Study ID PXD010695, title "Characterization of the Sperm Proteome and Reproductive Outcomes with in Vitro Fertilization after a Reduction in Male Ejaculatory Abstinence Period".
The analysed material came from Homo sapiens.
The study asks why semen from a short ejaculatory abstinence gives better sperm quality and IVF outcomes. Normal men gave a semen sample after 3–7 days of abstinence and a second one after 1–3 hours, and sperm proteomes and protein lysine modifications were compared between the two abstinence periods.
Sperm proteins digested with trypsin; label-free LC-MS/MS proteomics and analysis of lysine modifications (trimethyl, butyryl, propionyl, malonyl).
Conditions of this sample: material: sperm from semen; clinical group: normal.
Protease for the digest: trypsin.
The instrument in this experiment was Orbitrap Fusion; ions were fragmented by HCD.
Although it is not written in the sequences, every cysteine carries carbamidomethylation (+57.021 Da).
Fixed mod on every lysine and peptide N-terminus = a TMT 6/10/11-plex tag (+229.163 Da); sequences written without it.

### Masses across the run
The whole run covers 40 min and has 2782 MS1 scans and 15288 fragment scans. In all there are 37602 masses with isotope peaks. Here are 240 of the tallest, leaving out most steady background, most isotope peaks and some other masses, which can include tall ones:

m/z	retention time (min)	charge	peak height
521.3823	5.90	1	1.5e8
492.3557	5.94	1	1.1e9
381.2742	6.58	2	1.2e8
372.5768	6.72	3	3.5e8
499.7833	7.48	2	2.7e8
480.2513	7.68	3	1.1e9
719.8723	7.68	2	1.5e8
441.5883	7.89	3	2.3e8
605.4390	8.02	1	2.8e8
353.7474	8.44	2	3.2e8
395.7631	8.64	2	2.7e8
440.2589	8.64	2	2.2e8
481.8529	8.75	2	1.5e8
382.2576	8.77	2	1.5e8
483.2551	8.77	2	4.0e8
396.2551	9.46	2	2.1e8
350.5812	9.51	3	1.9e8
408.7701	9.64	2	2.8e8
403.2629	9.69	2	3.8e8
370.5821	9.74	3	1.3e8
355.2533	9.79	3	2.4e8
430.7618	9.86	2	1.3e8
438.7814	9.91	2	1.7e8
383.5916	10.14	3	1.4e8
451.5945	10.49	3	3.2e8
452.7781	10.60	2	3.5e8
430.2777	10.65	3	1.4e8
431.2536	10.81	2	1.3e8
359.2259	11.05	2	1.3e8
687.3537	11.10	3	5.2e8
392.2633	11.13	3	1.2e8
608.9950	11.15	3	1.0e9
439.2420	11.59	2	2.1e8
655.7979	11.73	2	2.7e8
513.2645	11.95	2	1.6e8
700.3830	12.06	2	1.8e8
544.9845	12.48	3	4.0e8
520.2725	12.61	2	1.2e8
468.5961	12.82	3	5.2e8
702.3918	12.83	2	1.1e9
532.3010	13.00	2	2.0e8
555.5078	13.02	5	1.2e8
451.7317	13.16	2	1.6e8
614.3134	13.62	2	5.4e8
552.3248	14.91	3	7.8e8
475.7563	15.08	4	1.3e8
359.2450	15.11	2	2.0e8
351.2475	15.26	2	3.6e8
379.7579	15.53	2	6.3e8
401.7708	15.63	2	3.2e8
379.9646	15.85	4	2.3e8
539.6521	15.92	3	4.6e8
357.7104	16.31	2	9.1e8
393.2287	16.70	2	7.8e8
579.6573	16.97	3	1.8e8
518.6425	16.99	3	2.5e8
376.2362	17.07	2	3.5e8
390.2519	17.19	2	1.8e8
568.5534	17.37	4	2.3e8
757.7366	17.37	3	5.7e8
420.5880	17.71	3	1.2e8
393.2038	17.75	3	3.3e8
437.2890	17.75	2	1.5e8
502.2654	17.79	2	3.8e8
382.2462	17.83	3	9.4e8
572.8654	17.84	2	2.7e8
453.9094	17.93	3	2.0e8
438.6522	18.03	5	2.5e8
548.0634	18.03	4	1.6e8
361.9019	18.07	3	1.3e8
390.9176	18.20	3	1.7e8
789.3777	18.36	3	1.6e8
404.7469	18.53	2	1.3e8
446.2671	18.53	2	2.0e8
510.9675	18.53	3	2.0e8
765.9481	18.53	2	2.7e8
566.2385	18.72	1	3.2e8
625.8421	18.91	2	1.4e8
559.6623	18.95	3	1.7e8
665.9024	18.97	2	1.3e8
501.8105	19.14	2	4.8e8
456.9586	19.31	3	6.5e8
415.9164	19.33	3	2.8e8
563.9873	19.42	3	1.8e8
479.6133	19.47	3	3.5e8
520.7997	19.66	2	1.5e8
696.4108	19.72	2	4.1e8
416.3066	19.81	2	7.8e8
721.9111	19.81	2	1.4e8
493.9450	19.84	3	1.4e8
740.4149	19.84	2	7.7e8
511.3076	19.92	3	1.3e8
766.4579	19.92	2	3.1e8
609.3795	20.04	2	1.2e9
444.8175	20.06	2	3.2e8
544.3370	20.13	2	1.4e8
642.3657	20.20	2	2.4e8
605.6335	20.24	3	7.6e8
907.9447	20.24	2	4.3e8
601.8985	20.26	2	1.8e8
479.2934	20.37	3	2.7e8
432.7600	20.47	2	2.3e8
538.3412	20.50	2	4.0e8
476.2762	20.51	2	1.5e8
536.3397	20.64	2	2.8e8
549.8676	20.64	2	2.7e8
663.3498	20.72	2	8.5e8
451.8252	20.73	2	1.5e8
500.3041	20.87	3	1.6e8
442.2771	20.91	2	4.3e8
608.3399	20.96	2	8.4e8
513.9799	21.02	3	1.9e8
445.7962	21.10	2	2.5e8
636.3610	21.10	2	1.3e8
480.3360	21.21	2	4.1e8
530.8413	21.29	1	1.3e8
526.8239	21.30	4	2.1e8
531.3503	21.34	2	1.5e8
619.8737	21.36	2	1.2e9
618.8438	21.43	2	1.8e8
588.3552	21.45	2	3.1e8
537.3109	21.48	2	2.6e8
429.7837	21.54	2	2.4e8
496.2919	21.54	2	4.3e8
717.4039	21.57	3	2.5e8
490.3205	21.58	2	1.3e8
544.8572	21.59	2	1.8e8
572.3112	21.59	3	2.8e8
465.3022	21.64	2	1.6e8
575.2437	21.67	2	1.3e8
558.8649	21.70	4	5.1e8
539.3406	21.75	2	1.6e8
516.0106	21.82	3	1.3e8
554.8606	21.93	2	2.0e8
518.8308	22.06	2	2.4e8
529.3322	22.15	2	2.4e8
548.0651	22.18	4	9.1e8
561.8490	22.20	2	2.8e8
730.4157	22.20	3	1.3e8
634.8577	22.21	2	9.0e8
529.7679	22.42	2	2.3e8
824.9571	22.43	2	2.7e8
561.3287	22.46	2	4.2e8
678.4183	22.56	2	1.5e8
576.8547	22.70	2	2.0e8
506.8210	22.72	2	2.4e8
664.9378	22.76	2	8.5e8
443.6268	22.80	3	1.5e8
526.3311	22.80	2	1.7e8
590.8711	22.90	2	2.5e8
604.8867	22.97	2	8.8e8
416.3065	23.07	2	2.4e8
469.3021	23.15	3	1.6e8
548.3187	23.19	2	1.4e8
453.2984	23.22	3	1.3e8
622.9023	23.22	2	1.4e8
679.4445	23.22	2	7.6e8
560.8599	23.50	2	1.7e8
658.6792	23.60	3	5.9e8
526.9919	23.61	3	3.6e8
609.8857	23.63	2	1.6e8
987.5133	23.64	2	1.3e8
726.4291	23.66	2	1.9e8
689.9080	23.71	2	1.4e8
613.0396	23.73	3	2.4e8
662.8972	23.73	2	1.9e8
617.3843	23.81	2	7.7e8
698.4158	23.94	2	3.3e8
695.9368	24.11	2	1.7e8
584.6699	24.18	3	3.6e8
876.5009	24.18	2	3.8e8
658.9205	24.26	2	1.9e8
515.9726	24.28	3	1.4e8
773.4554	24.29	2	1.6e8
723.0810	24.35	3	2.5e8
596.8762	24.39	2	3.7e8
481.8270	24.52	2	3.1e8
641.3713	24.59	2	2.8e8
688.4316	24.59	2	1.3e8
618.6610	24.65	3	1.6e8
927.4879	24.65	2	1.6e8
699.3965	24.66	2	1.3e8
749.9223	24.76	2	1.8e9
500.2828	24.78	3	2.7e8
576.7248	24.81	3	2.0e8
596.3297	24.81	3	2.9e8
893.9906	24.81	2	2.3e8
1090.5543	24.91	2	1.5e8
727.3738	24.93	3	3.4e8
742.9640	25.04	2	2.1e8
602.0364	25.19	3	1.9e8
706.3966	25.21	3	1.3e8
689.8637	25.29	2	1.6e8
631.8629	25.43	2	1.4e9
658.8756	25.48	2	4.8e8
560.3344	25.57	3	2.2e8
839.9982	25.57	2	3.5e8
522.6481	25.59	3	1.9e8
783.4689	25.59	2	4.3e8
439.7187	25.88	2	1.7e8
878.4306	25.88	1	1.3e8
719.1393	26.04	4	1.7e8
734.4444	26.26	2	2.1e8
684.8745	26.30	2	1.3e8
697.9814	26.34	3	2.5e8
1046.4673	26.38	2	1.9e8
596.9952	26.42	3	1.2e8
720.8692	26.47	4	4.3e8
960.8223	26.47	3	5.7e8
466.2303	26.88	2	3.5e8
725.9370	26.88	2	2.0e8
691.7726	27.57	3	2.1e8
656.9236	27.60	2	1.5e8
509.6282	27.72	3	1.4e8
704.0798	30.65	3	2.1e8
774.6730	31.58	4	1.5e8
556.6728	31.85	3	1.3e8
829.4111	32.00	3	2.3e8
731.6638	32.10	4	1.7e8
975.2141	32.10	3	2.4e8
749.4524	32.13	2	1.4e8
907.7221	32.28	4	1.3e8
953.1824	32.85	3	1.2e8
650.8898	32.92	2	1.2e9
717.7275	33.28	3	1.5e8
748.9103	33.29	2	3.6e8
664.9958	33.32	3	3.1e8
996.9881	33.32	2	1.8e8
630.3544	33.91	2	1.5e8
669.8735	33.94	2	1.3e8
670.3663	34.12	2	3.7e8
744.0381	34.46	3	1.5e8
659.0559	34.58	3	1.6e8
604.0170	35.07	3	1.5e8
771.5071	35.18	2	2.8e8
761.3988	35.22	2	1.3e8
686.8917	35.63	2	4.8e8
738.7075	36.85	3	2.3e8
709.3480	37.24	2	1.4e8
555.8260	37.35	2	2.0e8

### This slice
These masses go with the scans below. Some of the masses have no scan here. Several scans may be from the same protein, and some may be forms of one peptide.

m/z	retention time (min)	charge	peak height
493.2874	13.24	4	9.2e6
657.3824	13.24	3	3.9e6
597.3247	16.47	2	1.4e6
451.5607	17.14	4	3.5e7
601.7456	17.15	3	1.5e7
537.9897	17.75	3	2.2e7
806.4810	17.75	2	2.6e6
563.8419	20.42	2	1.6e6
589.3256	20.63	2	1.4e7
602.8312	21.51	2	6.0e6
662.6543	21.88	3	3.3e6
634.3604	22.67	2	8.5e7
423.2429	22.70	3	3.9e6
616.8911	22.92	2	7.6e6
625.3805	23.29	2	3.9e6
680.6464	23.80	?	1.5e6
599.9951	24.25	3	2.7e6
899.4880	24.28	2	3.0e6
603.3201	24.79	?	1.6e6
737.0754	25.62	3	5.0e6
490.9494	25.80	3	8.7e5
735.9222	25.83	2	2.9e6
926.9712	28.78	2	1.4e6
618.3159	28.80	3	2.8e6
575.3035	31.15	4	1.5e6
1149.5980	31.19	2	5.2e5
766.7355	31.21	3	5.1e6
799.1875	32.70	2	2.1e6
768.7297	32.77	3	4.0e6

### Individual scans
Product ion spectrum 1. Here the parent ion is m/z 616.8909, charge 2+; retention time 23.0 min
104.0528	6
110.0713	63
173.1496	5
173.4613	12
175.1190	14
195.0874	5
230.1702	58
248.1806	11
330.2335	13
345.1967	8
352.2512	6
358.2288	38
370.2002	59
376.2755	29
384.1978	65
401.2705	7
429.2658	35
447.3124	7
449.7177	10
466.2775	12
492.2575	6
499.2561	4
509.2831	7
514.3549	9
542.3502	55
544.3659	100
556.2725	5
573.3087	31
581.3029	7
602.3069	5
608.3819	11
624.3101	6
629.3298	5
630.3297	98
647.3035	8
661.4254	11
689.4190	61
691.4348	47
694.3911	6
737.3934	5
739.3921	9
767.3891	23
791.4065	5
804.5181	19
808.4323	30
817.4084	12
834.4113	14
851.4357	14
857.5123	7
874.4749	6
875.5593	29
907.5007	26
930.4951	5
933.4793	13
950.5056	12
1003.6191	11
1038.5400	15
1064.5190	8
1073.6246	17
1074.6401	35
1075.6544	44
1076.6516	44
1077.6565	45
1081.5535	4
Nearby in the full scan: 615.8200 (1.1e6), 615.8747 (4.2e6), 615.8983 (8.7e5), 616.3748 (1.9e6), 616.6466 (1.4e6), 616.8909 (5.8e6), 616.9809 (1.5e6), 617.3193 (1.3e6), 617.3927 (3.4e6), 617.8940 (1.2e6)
Matches:
#1 QALFPAK - very strong
Peak assignments:
ion	m/z
tag ion	230.1702
a1	330.2335
b1	358.2288
y1	376.2755
a2	401.2705
b2	429.2658
y2	447.3124
a3	514.3549
b3	542.3502
y3	544.3659
p-NH3++	608.3819
a4	661.4254
b4	689.4190
y4	691.4348
y5	804.5181
b6	857.5123
y6	875.5593

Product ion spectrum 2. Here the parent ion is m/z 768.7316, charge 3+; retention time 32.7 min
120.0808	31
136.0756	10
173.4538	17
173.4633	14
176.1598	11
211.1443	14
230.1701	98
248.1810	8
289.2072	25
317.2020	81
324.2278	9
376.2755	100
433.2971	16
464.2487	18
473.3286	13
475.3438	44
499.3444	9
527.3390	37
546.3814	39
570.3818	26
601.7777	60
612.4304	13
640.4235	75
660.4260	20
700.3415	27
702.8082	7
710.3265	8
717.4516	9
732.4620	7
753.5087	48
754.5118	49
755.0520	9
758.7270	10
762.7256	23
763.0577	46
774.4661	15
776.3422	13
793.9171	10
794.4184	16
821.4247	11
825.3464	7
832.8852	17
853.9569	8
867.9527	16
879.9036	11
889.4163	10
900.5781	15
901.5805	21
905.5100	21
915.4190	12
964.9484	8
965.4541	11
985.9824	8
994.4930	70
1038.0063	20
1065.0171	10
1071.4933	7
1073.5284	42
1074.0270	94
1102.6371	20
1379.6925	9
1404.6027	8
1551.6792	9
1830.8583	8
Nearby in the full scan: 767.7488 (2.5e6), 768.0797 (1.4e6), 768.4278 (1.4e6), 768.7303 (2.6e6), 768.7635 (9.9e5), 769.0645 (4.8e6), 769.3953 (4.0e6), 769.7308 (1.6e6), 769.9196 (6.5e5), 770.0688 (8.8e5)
Matches: not identified

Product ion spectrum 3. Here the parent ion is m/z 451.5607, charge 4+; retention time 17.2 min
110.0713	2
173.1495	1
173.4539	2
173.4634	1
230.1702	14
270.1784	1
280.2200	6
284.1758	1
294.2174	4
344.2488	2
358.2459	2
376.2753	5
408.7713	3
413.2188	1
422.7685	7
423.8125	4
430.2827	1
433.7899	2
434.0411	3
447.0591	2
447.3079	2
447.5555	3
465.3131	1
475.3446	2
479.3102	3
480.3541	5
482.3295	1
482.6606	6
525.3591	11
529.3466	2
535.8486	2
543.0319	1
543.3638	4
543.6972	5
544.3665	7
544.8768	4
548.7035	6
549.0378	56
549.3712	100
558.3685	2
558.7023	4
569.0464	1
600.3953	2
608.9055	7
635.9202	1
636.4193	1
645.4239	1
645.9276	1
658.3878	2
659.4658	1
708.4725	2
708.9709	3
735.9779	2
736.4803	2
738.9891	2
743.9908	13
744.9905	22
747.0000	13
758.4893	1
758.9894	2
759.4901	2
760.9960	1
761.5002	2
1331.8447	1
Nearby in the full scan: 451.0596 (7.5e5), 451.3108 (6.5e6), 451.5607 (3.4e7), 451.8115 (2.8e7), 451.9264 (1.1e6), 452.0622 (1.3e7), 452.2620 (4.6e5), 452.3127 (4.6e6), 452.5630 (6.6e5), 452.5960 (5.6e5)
Matches:
#1 KQEILKK - moderate
#2 KQEIIKK - very weak
Peak assignments (best match):
ion	m/z
tag ion	230.1702
b1++	294.2174
b2++	358.2459
y1	376.2753
b3++	422.7685
y3++	423.8125
p-H2O++++	447.0591
p-NH3++++	447.3079
p-NH3++++ isotope	447.5555
b4++	479.3102
y4++	480.3541
b5++	535.8486
y5++	544.8768
y6-NH3++	600.3953
y6++	608.9055

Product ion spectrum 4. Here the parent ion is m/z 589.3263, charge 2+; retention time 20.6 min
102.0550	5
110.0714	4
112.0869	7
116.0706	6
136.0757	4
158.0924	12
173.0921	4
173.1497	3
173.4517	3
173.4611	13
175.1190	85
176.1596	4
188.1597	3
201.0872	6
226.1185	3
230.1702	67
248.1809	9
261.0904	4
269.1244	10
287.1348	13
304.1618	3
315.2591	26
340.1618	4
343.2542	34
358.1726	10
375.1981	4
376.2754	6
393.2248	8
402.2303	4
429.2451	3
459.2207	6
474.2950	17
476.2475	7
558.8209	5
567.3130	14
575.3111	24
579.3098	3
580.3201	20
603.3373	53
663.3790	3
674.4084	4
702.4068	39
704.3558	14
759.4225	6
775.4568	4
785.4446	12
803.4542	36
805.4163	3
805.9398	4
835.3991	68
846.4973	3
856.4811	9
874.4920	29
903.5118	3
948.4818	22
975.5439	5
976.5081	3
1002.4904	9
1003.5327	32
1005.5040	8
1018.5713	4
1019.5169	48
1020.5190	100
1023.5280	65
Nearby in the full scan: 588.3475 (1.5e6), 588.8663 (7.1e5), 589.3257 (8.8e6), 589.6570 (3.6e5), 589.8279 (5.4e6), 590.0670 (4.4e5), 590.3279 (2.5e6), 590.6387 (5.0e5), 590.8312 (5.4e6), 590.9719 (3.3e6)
Matches:
#1 IMEVTAER - very strong
Peak assignments:
ion	m/z
imm. E	102.0550
imm. R-NH3	112.0869
y1-NH3	158.0924
TA internal	173.0921
y1	175.1190
AE internal	201.0872
tag ion	230.1702
ME internal	261.0904
y2-NH3	287.1348
y2	304.1618
a1	315.2591
b1	343.2542
y3-NH3	358.1726
y3	375.1981
y4-NH3	459.2207
b2	474.2950
y4	476.2475
y5	575.3111
p-H2O++	580.3201
b3	603.3373
a4	674.4084
b4	702.4068
y6	704.3558
a5	775.4568
b5-H2O	785.4446
b5	803.4542
y7	835.3991
a6	846.4973
b6-H2O	856.4811
b6	874.4920
a7	975.5439
b7	1003.5327

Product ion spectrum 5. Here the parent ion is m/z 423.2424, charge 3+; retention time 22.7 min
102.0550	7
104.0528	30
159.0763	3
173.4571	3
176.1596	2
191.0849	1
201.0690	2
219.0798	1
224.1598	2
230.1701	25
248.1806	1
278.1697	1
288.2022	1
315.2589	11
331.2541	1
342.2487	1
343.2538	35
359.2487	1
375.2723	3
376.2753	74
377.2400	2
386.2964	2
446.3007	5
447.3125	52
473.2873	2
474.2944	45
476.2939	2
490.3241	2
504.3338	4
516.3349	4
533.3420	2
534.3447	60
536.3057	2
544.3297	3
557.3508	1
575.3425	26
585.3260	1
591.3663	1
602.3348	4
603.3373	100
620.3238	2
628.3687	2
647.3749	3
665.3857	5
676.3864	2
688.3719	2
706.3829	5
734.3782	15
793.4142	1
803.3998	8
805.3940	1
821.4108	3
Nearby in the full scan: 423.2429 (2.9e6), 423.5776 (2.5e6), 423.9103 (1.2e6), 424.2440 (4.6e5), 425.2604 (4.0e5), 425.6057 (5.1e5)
Matches:
#1 IMEMSAK - very strong
Peak assignments:
ion	m/z
imm. E	102.0550
imm. M	104.0528
SA internal	159.0763
MS-CO internal	191.0849
MS-H2O internal	201.0690
MS internal	219.0798
y2++	224.1598
tag ion	230.1701
a1	315.2589
b1	343.2538
y1-NH3	359.2487
y1	376.2753
a2	446.3007
y2	447.3125
b2	474.2944
y3-H2O	516.3349
y3	534.3447
a3	575.3425
b3-H2O	585.3260
b3	603.3373
y4-H2O	647.3749
y4	665.3857
a4	706.3829
b4	734.3782
a5	793.4142
b5-H2O	803.3998
b5	821.4108

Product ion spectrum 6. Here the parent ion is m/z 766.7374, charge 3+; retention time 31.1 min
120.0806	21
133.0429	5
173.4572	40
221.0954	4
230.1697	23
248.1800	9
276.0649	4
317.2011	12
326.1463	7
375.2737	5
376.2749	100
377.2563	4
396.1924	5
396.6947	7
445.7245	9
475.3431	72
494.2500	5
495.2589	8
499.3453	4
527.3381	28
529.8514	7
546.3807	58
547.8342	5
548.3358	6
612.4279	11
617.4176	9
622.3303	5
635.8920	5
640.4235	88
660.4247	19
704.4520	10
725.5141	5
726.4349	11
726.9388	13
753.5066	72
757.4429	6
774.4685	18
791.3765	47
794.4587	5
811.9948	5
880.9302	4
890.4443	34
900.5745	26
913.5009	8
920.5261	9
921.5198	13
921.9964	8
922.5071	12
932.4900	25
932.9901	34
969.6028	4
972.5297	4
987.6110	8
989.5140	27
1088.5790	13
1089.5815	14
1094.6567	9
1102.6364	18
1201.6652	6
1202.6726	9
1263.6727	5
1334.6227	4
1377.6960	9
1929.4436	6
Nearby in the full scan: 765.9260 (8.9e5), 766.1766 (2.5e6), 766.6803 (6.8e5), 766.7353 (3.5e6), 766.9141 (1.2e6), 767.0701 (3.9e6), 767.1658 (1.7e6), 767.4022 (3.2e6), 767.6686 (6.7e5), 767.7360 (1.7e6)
Matches:
#1 SPLIIFSDCDM(+15.99)NNAVK - very strong
Peak assignments:
ion	m/z
imm. F	120.0806
imm. C(cam)	133.0429
tag ion	230.1697
DC internal	276.0649
b1	317.2011
y1	376.2749
y2	475.3431
a3	499.3453
b3	527.3381
y3	546.3807
a4	612.4279
b4	640.4235
y4	660.4247
a5	725.5141
b5	753.5066
y5-NH3	757.4429
y5	774.4685
b6	900.5745
b7-H2O	969.6028
y7-CH4SO	972.5297
b7	987.6110
b8	1102.6364
y10-CH4SO	1334.6227
b10	1377.6960

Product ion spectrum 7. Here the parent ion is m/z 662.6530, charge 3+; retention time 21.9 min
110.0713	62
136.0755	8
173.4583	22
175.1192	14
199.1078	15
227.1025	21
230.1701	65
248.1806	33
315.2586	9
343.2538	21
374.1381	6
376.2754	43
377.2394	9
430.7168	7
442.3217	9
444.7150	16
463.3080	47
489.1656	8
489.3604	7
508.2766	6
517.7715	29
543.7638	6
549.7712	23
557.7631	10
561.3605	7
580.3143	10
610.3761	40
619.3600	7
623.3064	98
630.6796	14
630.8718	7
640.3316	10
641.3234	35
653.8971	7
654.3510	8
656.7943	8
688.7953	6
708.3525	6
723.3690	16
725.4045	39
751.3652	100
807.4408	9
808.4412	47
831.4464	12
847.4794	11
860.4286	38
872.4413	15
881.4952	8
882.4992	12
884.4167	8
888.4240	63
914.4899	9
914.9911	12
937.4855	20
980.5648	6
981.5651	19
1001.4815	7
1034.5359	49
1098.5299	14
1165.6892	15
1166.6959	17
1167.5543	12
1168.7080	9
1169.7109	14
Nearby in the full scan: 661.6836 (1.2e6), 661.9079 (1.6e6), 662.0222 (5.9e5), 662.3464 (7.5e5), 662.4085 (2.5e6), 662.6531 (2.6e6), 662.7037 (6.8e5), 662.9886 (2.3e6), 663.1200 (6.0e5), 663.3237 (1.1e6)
Matches:
#1 FMDQHPEM(+15.99)DFSK - very strong
Peak assignments:
ion	m/z
imm. H	110.0713
PE-CO internal	199.1078
PE internal	227.1025
tag ion	230.1701
PEM(+15.99) internal	374.1381
y1	376.2754
b1	377.2394
b5++	444.7150
y2	463.3080
PEM(+15.99)D internal	489.1656
b2	508.2766
y7-CH4SO++	517.7715
y7++	549.7712
b7++	557.7631
y3	610.3761
b3	623.3064
p-CH4SO+++	641.3234
b9++	688.7953
a4	723.3690
y4	725.4045
b4	751.3652
y5-CH4SO	808.4412
a5	860.4286
y5	872.4413
b5	888.4240
y6-CH4SO	937.4855
y6	1001.4815
y7-CH4SO	1034.5359
y7	1098.5299

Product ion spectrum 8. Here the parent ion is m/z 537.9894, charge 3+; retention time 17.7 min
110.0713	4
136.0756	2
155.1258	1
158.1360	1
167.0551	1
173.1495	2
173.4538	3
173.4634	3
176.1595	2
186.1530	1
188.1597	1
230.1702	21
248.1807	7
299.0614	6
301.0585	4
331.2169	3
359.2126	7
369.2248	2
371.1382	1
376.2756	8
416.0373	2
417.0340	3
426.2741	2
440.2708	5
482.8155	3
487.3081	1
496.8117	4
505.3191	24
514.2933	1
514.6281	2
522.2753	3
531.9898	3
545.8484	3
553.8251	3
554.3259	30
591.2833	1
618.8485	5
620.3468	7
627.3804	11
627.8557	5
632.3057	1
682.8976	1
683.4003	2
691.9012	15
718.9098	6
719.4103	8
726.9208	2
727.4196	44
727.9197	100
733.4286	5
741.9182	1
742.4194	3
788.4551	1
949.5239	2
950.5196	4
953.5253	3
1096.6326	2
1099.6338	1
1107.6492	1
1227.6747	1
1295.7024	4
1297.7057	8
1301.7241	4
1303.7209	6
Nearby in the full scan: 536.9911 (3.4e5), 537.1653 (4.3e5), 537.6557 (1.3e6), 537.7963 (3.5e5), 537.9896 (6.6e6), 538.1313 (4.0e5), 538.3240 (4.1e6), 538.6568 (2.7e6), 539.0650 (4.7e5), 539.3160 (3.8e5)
Matches:
#1 EYKIDEK - very strong
Peak assignments:
ion	m/z
imm. Y	136.0756
tag ion	230.1702
a1	331.2169
b1	359.2126
y1	376.2756
b3++	440.2708
y2-H2O	487.3081
b4++	496.8117
y2	505.3191
b2	522.2753
p-H2O+++	531.9898
y5++	545.8484
b5++	554.3259
b6++	618.8485
y3	620.3468
y6++	627.3804
y4	733.4286
b5	1107.6492

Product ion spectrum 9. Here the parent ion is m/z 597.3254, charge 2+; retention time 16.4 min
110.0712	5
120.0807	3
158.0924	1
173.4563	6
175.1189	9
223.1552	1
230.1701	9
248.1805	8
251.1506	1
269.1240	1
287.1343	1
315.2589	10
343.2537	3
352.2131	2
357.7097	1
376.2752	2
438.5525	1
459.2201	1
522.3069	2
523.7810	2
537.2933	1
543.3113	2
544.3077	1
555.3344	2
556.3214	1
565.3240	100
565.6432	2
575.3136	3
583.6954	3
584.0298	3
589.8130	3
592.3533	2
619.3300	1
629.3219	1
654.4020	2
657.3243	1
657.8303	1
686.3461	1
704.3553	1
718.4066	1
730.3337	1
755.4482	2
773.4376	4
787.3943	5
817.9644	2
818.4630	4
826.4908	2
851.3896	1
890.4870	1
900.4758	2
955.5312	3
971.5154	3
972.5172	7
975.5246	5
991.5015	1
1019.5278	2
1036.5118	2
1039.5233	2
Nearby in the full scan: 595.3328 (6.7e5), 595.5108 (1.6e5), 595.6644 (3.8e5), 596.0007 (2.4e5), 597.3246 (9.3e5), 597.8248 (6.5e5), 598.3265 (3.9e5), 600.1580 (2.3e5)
Relative to scan 4, the neutral mass is about 16.00 Da heavier. Shared peaks include that scan's b1, y1, y5 and y6. Shifted by that mass: scan 4's b3 to 619.3300, b4 to 718.4066, b6 to 890.4870, b7 to 1019.5278, y7 to 851.3896.
Matches:
#1 IM(+15.99)EVTAER - strong
Peak assignments:
ion	m/z
y1-NH3	158.0924
y1	175.1189
tag ion	230.1701
y2-NH3	287.1343
a1	315.2589
b1	343.2537
y4-NH3	459.2201
b3-CH4SO	555.3344
p-CH4SO++	565.3240
y5	575.3136
b3	619.3300
b4-CH4SO	654.4020
y6-H2O	686.3461
y6	704.3553
b4	718.4066
b5-CH4SO	755.4482
y7-CH4SO	787.3943
b6-CH4SO	826.4908
y7	851.3896
b6	890.4870
b7-CH4SO	955.5312
b7	1019.5278

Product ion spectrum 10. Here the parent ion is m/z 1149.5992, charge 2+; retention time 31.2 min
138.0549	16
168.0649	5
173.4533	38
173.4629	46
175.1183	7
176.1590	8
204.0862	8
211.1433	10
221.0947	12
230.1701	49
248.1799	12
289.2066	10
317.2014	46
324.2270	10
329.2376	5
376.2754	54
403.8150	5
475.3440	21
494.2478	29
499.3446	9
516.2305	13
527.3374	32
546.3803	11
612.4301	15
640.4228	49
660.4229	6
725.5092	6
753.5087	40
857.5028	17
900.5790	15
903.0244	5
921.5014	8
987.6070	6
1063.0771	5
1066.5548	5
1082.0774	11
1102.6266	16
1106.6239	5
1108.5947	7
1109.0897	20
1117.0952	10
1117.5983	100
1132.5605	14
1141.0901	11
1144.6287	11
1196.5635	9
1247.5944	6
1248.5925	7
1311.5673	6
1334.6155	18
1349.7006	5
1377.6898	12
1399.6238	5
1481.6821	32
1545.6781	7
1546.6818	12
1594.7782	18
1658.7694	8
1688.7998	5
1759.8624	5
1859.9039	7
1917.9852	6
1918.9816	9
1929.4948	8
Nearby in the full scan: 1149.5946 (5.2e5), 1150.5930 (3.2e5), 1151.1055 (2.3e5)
The same neutral mass as scan 6, at another charge and at about the same time. Shared peaks include scan 6's b6, b7, b8, b10, y1, y2, y3 and y4.
Matches:
#1 SPLIIFSDCDM(+15.99)NNAVK - very strong
Peak assignments:
ion	m/z
tag ion	230.1701
a1	289.2066
b1	317.2014
PLI internal	324.2270
y1	376.2754
y2	475.3440
a3	499.3446
b3	527.3374
y3	546.3803
a4	612.4301
b4	640.4228
y4	660.4229
a5	725.5092
b5	753.5087
y6-CH4SO	857.5028
b6	900.5790
y6	921.5014
b7	987.6070
b8	1102.6266
p-CH4SO++	1117.5983
y8-CH4SO	1132.5605
p-NH3++	1141.0901
y8	1196.5635
y9-CH4SO	1247.5944
y9-CH4SO isotope	1248.5925
y10-CH4SO	1334.6155
a10	1349.7006
b10	1377.6898
y11-CH4SO	1481.6821
y11	1545.6781
y11 isotope	1546.6818
y12-CH4SO	1594.7782
y12	1658.7694
y15-CH4SO	1917.9852
y15-CH4SO isotope	1918.9816

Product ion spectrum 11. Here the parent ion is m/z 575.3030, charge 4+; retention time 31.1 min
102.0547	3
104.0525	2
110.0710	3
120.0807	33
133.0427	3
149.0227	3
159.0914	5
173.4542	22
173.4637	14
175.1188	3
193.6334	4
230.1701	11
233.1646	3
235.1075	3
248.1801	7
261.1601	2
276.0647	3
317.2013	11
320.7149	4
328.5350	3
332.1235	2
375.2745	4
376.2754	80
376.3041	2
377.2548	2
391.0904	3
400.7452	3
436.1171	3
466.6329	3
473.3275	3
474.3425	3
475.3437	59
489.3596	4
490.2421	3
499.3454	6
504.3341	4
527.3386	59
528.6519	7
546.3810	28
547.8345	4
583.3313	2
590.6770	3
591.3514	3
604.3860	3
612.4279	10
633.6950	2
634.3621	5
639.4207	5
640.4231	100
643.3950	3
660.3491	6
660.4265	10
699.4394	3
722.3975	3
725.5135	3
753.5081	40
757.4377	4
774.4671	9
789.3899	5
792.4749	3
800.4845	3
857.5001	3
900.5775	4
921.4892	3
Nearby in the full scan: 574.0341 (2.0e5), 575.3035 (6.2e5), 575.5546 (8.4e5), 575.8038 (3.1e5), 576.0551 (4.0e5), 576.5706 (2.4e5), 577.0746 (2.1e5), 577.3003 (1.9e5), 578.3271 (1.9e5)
Same neutral mass as scan 10, in a different charge state and at about the same time. Recurring here: that scan's b3, b4, b5, b6, y1, y2, y3 and y4.
Matches:
#1 SPLIIFSDCDM(+15.99)NNAVK - very strong
Peak assignments:
ion	m/z
imm. M	104.0525
imm. F	120.0807
imm. C(cam)	133.0427
tag ion	230.1701
IF-CO internal	233.1646
FS internal	235.1075
IF internal	261.1601
DC internal	276.0647
b1	317.2013
y1	376.2754
DCD internal	391.0904
y2	475.3437
a3	499.3454
b3	527.3386
y3	546.3810
a4	612.4279
b4	640.4231
y4-NH3	643.3950
y4	660.4265
a5	725.5135
b5	753.5081
y5-NH3	757.4377
y5	774.4671
y6-CH4SO	857.5001
b6	900.5775

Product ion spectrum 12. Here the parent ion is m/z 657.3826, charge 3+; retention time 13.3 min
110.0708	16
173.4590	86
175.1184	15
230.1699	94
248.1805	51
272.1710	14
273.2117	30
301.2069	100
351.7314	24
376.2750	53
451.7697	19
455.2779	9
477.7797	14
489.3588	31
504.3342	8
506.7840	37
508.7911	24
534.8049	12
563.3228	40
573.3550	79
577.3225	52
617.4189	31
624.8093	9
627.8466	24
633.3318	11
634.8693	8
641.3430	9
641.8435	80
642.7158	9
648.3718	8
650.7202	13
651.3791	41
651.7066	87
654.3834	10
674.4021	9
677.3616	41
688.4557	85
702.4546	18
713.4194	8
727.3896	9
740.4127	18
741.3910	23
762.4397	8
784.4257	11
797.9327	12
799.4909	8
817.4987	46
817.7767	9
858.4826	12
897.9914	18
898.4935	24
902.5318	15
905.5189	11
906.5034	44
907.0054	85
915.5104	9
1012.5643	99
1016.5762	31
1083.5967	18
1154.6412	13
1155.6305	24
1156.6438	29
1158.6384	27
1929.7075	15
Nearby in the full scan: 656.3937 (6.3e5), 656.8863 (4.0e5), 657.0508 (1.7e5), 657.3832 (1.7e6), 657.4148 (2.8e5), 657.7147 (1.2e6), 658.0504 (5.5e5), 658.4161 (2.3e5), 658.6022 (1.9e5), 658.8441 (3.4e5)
Matches:
#1 KDAENHEAQLK - very strong
Peak assignments:
ion	m/z
imm. H	110.0708
tag ion	230.1699
b2++	351.7314
y1	376.2750
b4++	451.7697
y6++	477.7797
y2	489.3588
b5++	508.7911
y7++	534.8049
b6++	577.3225
y3	617.4189
b7-NH3++	633.3318
b7++	641.8435
p-H2O+++	651.3791
p-NH3+++	651.7066
b8++	677.3616
y4	688.4557
b2	702.4546
b9++	741.3910
b10++	797.9327
y5-H2O	799.4909
y5	817.4987
b4	902.5318
b5	1016.5762

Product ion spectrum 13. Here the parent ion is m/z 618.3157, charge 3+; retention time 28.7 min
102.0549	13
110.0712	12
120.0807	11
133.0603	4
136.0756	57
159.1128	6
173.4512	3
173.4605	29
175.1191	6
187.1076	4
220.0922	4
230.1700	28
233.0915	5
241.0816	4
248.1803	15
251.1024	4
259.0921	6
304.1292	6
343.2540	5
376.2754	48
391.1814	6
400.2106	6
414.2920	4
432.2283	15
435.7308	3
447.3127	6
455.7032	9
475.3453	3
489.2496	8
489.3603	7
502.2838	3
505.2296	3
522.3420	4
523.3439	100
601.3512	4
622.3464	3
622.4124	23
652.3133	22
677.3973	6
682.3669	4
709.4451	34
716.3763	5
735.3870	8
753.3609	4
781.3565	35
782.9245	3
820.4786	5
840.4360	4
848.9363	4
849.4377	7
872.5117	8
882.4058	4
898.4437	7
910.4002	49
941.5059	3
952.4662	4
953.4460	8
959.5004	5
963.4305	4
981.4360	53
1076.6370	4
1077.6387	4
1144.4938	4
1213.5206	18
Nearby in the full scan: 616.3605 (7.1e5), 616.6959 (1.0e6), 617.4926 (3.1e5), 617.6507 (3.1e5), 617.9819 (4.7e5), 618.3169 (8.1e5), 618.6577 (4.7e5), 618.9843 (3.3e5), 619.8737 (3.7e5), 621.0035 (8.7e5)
Matches:
#1 SN(+0.98)GYEEAYSVFK - very strong
Peak assignments:
ion	m/z
imm. E	102.0549
imm. F	120.0807
imm. Y	136.0756
SV-CO internal	159.1128
SV internal	187.1076
tag ion	230.1700
YS-H2O internal	233.0915
EE-H2O internal	241.0816
YS internal	251.1024
EE internal	259.0921
y1	376.2754
b2	432.2283
b3	489.2496
y2	523.3439
y3	622.4124
b4	652.3133
y4	709.4451
a5	753.3609
b5	781.3565
y5	872.5117
a6	882.4058
b6	910.4002
a7	953.4460
b7-H2O	963.4305
b7	981.4360
b8	1144.4938
b9-H2O	1213.5206

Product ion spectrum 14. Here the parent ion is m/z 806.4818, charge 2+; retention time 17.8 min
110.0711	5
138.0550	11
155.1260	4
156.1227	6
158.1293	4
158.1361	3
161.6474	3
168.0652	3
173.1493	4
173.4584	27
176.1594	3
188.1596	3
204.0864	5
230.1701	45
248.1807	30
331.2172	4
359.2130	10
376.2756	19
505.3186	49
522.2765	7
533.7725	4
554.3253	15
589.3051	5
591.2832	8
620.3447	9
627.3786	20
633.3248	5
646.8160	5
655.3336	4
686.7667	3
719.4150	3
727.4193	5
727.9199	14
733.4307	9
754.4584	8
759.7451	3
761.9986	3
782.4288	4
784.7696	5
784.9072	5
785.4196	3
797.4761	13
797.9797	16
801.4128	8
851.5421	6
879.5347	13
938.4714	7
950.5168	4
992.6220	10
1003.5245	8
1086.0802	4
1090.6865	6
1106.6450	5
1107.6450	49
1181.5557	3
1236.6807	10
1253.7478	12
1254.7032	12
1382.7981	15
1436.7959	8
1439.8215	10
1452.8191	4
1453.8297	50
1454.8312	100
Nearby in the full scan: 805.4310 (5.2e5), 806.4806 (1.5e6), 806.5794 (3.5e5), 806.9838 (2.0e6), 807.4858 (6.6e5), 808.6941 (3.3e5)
Same neutral mass as scan 8, in a different charge state and at about the same time. Recurring here: scan 8's b2, b5, b5++, y1, y2, y3, y4 and y6++.
Matches:
#1 EYKIDEK - very strong
Peak assignments:
ion	m/z
tag ion	230.1701
a1	331.2172
b1	359.2130
y1	376.2756
y2	505.3186
b2	522.2765
b5++	554.3253
y3	620.3447
y6++	627.3786
y4	733.4307
p-H2O++	797.4761
p-H2O++ isotope	797.9797
a3	851.5421
b3	879.5347
b4	992.6220
y5	1090.6865
b5	1107.6450
b6	1236.6807
y6	1253.7478

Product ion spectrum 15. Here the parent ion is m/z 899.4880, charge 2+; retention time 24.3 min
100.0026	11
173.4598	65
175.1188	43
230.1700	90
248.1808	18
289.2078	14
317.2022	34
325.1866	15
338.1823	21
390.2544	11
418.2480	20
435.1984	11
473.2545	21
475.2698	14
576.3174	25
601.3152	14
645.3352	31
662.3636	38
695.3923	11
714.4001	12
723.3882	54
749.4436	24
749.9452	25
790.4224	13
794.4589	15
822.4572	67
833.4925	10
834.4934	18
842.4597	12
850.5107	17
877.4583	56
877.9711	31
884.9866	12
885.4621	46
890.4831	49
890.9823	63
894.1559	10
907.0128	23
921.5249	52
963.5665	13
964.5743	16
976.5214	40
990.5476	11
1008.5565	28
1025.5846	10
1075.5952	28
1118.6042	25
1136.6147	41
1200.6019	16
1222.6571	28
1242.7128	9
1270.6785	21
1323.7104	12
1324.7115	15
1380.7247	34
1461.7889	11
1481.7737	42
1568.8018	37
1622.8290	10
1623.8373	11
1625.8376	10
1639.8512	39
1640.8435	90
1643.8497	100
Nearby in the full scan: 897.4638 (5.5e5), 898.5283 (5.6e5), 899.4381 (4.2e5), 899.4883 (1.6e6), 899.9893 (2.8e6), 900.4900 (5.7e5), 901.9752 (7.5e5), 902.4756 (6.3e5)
Matches:
#1 STGTFVVSQPLNYR - very strong
Peak assignments:
ion	m/z
y1	175.1188
tag ion	230.1700
a1	289.2078
b1	317.2022
PLN internal	325.1866
y2	338.1823
a2	390.2544
b2	418.2480
y3-NH3	435.1984
b3	475.2698
b4	576.3174
y5-NH3	645.3352
y5	662.3636
a5	695.3923
b5	723.3882
y6	790.4224
a6	794.4589
b6	822.4572
y7	877.4583
p-H2O++	890.4831
p-NH3++	890.9823
b7	921.5249
y8	976.5214
b8-H2O	990.5476
b8	1008.5565
y9	1075.5952
b9-H2O	1118.6042
b9	1136.6147
y10	1222.6571
y11	1323.7104
y11 isotope	1324.7115
y12	1380.7247
y13	1481.7737

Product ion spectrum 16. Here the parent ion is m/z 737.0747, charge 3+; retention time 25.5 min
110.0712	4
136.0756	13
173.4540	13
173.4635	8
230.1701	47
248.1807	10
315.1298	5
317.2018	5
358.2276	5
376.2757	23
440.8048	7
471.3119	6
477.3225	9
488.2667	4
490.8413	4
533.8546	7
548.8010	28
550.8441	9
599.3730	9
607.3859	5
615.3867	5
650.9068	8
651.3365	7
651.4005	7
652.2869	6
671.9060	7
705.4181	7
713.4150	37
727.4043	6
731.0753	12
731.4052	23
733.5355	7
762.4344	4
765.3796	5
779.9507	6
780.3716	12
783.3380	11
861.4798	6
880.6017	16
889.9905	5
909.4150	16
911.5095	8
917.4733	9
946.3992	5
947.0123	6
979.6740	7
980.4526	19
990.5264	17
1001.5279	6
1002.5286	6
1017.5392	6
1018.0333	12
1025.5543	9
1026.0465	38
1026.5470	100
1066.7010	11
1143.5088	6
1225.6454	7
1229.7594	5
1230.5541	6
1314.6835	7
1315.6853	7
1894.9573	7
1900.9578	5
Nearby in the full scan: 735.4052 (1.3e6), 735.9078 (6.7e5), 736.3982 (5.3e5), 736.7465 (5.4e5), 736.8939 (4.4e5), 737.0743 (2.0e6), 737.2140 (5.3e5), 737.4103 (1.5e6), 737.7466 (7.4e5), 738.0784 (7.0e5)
Matches:
#1 SNGYEEAYSVFKK - very strong
Peak assignments:
ion	m/z
imm. Y	136.0756
tag ion	230.1701
b1	317.2018
y1	376.2757
y3++	440.8048
b3	488.2667
y5++	533.8546
y6++	615.3867
y7++	650.9068
b4	651.3365
p-H2O+++	731.0753
p-NH3+++	731.4052
y2	733.5355
y9++	779.9507
b5	780.3716
y10++	861.4798
y3	880.6017
y11++	889.9905
b6	909.4150
b12++	917.4733
y12++	947.0123
y4	979.6740
b7	980.4526
y5	1066.7010
b8	1143.5088
y6	1229.7594
b9	1230.5541

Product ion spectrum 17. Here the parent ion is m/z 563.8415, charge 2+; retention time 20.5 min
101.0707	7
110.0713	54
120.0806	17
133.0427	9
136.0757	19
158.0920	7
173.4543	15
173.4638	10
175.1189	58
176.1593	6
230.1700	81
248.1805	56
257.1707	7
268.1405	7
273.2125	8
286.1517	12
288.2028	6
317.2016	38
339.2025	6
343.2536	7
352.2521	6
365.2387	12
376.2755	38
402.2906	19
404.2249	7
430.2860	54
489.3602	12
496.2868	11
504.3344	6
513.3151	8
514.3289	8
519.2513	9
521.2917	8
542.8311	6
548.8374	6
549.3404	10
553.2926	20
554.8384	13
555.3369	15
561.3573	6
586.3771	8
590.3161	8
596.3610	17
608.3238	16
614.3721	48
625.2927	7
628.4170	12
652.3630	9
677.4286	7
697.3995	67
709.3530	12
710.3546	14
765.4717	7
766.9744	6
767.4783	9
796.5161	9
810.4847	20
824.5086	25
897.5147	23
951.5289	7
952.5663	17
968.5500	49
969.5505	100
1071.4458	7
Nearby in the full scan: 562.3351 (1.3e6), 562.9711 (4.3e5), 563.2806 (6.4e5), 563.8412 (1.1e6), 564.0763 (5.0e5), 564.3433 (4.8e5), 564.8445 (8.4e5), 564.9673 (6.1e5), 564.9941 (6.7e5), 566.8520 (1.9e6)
Matches:
#1 SLPSPLQR - strong
Peak assignments:
ion	m/z
imm. Q	101.0707
y1-NH3	158.0920
y1	175.1189
tag ion	230.1700
y2-NH3	286.1517
b1	317.2016
PLQ internal	339.2025
a2	402.2906
b2	430.2860
y4-NH3	496.2868
y4	513.3151
p-H2O++	554.8384
p-H2O++ isotope	555.3369
a4	586.3771
b4-H2O	596.3610
b4	614.3721
y6	697.3995
a6	796.5161
y7	810.4847
b6	824.5086
b7	952.5663

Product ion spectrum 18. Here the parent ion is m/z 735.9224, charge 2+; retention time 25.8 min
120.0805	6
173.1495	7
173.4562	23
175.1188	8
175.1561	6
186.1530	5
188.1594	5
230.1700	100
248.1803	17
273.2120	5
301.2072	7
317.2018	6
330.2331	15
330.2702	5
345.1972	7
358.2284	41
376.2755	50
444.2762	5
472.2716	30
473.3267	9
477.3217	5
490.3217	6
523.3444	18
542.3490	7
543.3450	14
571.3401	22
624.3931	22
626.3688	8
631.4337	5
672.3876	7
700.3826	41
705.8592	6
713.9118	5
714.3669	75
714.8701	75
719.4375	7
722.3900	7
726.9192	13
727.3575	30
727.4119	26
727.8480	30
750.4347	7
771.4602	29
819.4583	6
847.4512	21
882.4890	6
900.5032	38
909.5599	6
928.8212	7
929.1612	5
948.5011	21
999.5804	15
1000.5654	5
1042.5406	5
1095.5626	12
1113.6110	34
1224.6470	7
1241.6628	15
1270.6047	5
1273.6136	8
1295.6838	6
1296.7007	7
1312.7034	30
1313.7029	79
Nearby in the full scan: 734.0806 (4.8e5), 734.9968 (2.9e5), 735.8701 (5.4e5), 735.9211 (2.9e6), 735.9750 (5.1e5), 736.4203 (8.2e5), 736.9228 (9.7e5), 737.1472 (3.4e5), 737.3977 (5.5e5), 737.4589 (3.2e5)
Matches:
#1 QNVEFTFK - very strong
Peak assignments:
ion	m/z
imm. F	120.0805
tag ion	230.1700
a1	330.2331
b1	358.2284
y1	376.2755
a2	444.2762
b2	472.2716
y2	523.3444
a3	543.3450
b3	571.3401
y3	624.3931
a4	672.3876
b4	700.3826
p-H2O++	726.9192
p-NH3++	727.4119
y4	771.4602
a5	819.4583
b5	847.4512
y5-H2O	882.4890
y5	900.5032
b6	948.5011
y6	999.5804
b7	1095.5626
y7	1113.6110

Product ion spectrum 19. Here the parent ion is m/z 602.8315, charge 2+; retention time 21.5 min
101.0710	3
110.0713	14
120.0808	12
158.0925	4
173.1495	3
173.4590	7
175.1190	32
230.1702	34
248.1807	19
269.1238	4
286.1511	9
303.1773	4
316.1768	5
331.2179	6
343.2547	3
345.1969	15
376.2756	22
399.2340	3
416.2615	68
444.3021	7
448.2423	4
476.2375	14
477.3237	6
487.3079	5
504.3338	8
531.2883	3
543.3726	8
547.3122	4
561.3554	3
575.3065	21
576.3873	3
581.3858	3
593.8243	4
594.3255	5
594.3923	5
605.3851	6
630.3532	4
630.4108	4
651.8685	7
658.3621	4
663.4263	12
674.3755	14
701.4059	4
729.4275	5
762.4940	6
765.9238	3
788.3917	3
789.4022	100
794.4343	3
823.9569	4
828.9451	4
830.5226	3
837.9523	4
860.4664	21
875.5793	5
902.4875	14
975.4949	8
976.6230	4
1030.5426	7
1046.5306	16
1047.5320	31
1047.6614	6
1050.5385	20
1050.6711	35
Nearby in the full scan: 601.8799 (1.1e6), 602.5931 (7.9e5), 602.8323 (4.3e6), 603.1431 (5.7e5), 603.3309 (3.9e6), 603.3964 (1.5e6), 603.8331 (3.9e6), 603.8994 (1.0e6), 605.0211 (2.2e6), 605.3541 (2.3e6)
Matches:
#1 DMVVDIQR - very strong
Peak assignments:
ion	m/z
imm. Q	101.0710
y1-NH3	158.0925
y1	175.1190
tag ion	230.1702
y2-NH3	286.1511
y2	303.1773
b1	345.1969
y3-NH3	399.2340
y3	416.2615
a2	448.2423
b2	476.2375
y4	531.2883
a3	547.3122
b3	575.3065
p-H2O++	593.8243
p-H2O++ isotope	594.3255
y5	630.3532
b4	674.3755
y6	729.4275
b5	789.4022
y7	860.4664
b6	902.4875
b7	1030.5426

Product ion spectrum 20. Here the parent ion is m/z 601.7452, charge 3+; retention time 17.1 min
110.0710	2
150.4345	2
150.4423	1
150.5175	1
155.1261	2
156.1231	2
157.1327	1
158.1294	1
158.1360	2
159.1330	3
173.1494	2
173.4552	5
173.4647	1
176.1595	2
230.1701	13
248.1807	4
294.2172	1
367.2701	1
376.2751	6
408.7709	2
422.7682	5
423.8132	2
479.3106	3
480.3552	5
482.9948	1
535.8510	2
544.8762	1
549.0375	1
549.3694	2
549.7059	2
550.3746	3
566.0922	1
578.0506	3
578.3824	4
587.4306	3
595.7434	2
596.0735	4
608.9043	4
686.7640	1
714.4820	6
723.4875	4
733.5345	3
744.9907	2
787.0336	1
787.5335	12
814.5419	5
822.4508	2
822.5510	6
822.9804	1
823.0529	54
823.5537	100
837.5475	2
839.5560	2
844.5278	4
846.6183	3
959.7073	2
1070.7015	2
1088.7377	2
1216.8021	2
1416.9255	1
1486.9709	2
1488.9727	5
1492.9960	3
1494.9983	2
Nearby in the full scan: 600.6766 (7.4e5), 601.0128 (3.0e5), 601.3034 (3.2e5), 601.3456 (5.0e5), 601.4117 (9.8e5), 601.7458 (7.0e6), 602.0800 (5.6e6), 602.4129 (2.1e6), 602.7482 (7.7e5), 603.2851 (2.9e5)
Matches:
#1 KQEILKK - moderate
#2 KQEIIKK - very weak
Peak assignments (best match):
ion	m/z
tag ion	230.1701
b1++	294.2172
y2++	367.2701
y1	376.2751
b3++	422.7682
y3++	423.8132
b4++	479.3106
y4++	480.3552
b5++	535.8510
y5++	544.8762
b1	587.4306
p-H2O+++	595.7434
p-NH3+++	596.0735
y6++	608.9043
b6++	714.4820
y2	733.5345
b3	844.5278
y3	846.6183
y4	959.7073
b5	1070.7015
y5	1088.7377
y6	1216.8021

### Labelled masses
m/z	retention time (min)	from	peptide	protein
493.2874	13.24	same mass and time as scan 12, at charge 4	KDAENHEAQLK	NUDC
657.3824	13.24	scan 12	KDAENHEAQLK	NUDC
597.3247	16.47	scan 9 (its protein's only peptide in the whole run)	IM(+15.99)EVTAER	PHKG2 (rests on one peptide)
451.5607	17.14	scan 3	KQEILKK (I or L uncertain)	NUDC (or a close relative)
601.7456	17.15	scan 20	KQEILKK (I or L uncertain)	NUDC (or a close relative)
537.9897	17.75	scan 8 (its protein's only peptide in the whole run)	EYKIDEK	RAD23B (rests on one peptide)
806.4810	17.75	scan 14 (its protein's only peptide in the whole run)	EYKIDEK	RAD23B (rests on one peptide)
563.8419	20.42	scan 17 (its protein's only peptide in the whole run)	SLPSPLQR	PRKG2 (rests on one peptide)
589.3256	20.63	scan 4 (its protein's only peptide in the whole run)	IMEVTAER	PHKG2 (rests on one peptide)
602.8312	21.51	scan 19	DMVVDIQR	NUDC
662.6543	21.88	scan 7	FMDQHPEM(+15.99)DFSK	NUDC
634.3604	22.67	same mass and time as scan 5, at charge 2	IMEMSAK	ALDH9A1
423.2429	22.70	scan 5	IMEMSAK	ALDH9A1
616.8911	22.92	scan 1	QALFPAK	CCDC81
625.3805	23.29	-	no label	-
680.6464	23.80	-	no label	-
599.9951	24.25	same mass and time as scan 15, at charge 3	STGTFVVSQPLNYR	ALDH9A1
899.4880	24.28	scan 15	STGTFVVSQPLNYR	ALDH9A1
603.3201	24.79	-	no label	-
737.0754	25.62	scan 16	SNGYEEAYSVFKK	PAFAH1B1
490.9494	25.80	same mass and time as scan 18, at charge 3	QNVEFTFK	CCDC81
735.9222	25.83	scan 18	QNVEFTFK	CCDC81
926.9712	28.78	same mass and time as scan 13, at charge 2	SN(+0.98)GYEEAYSVFK	PAFAH1B1
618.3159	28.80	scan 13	SN(+0.98)GYEEAYSVFK	PAFAH1B1
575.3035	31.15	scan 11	SPLIIFSDCDM(+15.99)NNAVK	ALDH9A1
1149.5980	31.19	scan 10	SPLIIFSDCDM(+15.99)NNAVK	ALDH9A1
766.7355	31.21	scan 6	SPLIIFSDCDM(+15.99)NNAVK	ALDH9A1
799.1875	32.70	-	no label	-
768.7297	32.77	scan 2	no label	-

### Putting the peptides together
- Scans 1 and 18: 2 peptides of Coiled-coil domain-containing protein 81 (CCDC81, Q6ZN84). These scans cover residues 142-149 and 264-270 of its 652 residues.
- Scans 3, 7, 12, 19 and 20: 4 peptides of Nuclear migration protein nudC (NUDC, Q9Y266). These scans cover residues 123-133, 197-204 and 309-327 of its 331 residues. 1 of the peptides could also come from a close relative.
- Scans 5, 6, 10, 11 and 15: 3 peptides of 4-trimethylaminobutyraldehyde dehydrogenase (ALDH9A1, P49189). These scans cover residues 2-15, 240-246 and 259-274 of its 494 residues.
- Scans 13 and 16: 2 peptides of Platelet-activating factor acetylhydrolase IB subunit beta (PAFAH1B1, P43034). These scans cover residues 21-33 of its 410 residues.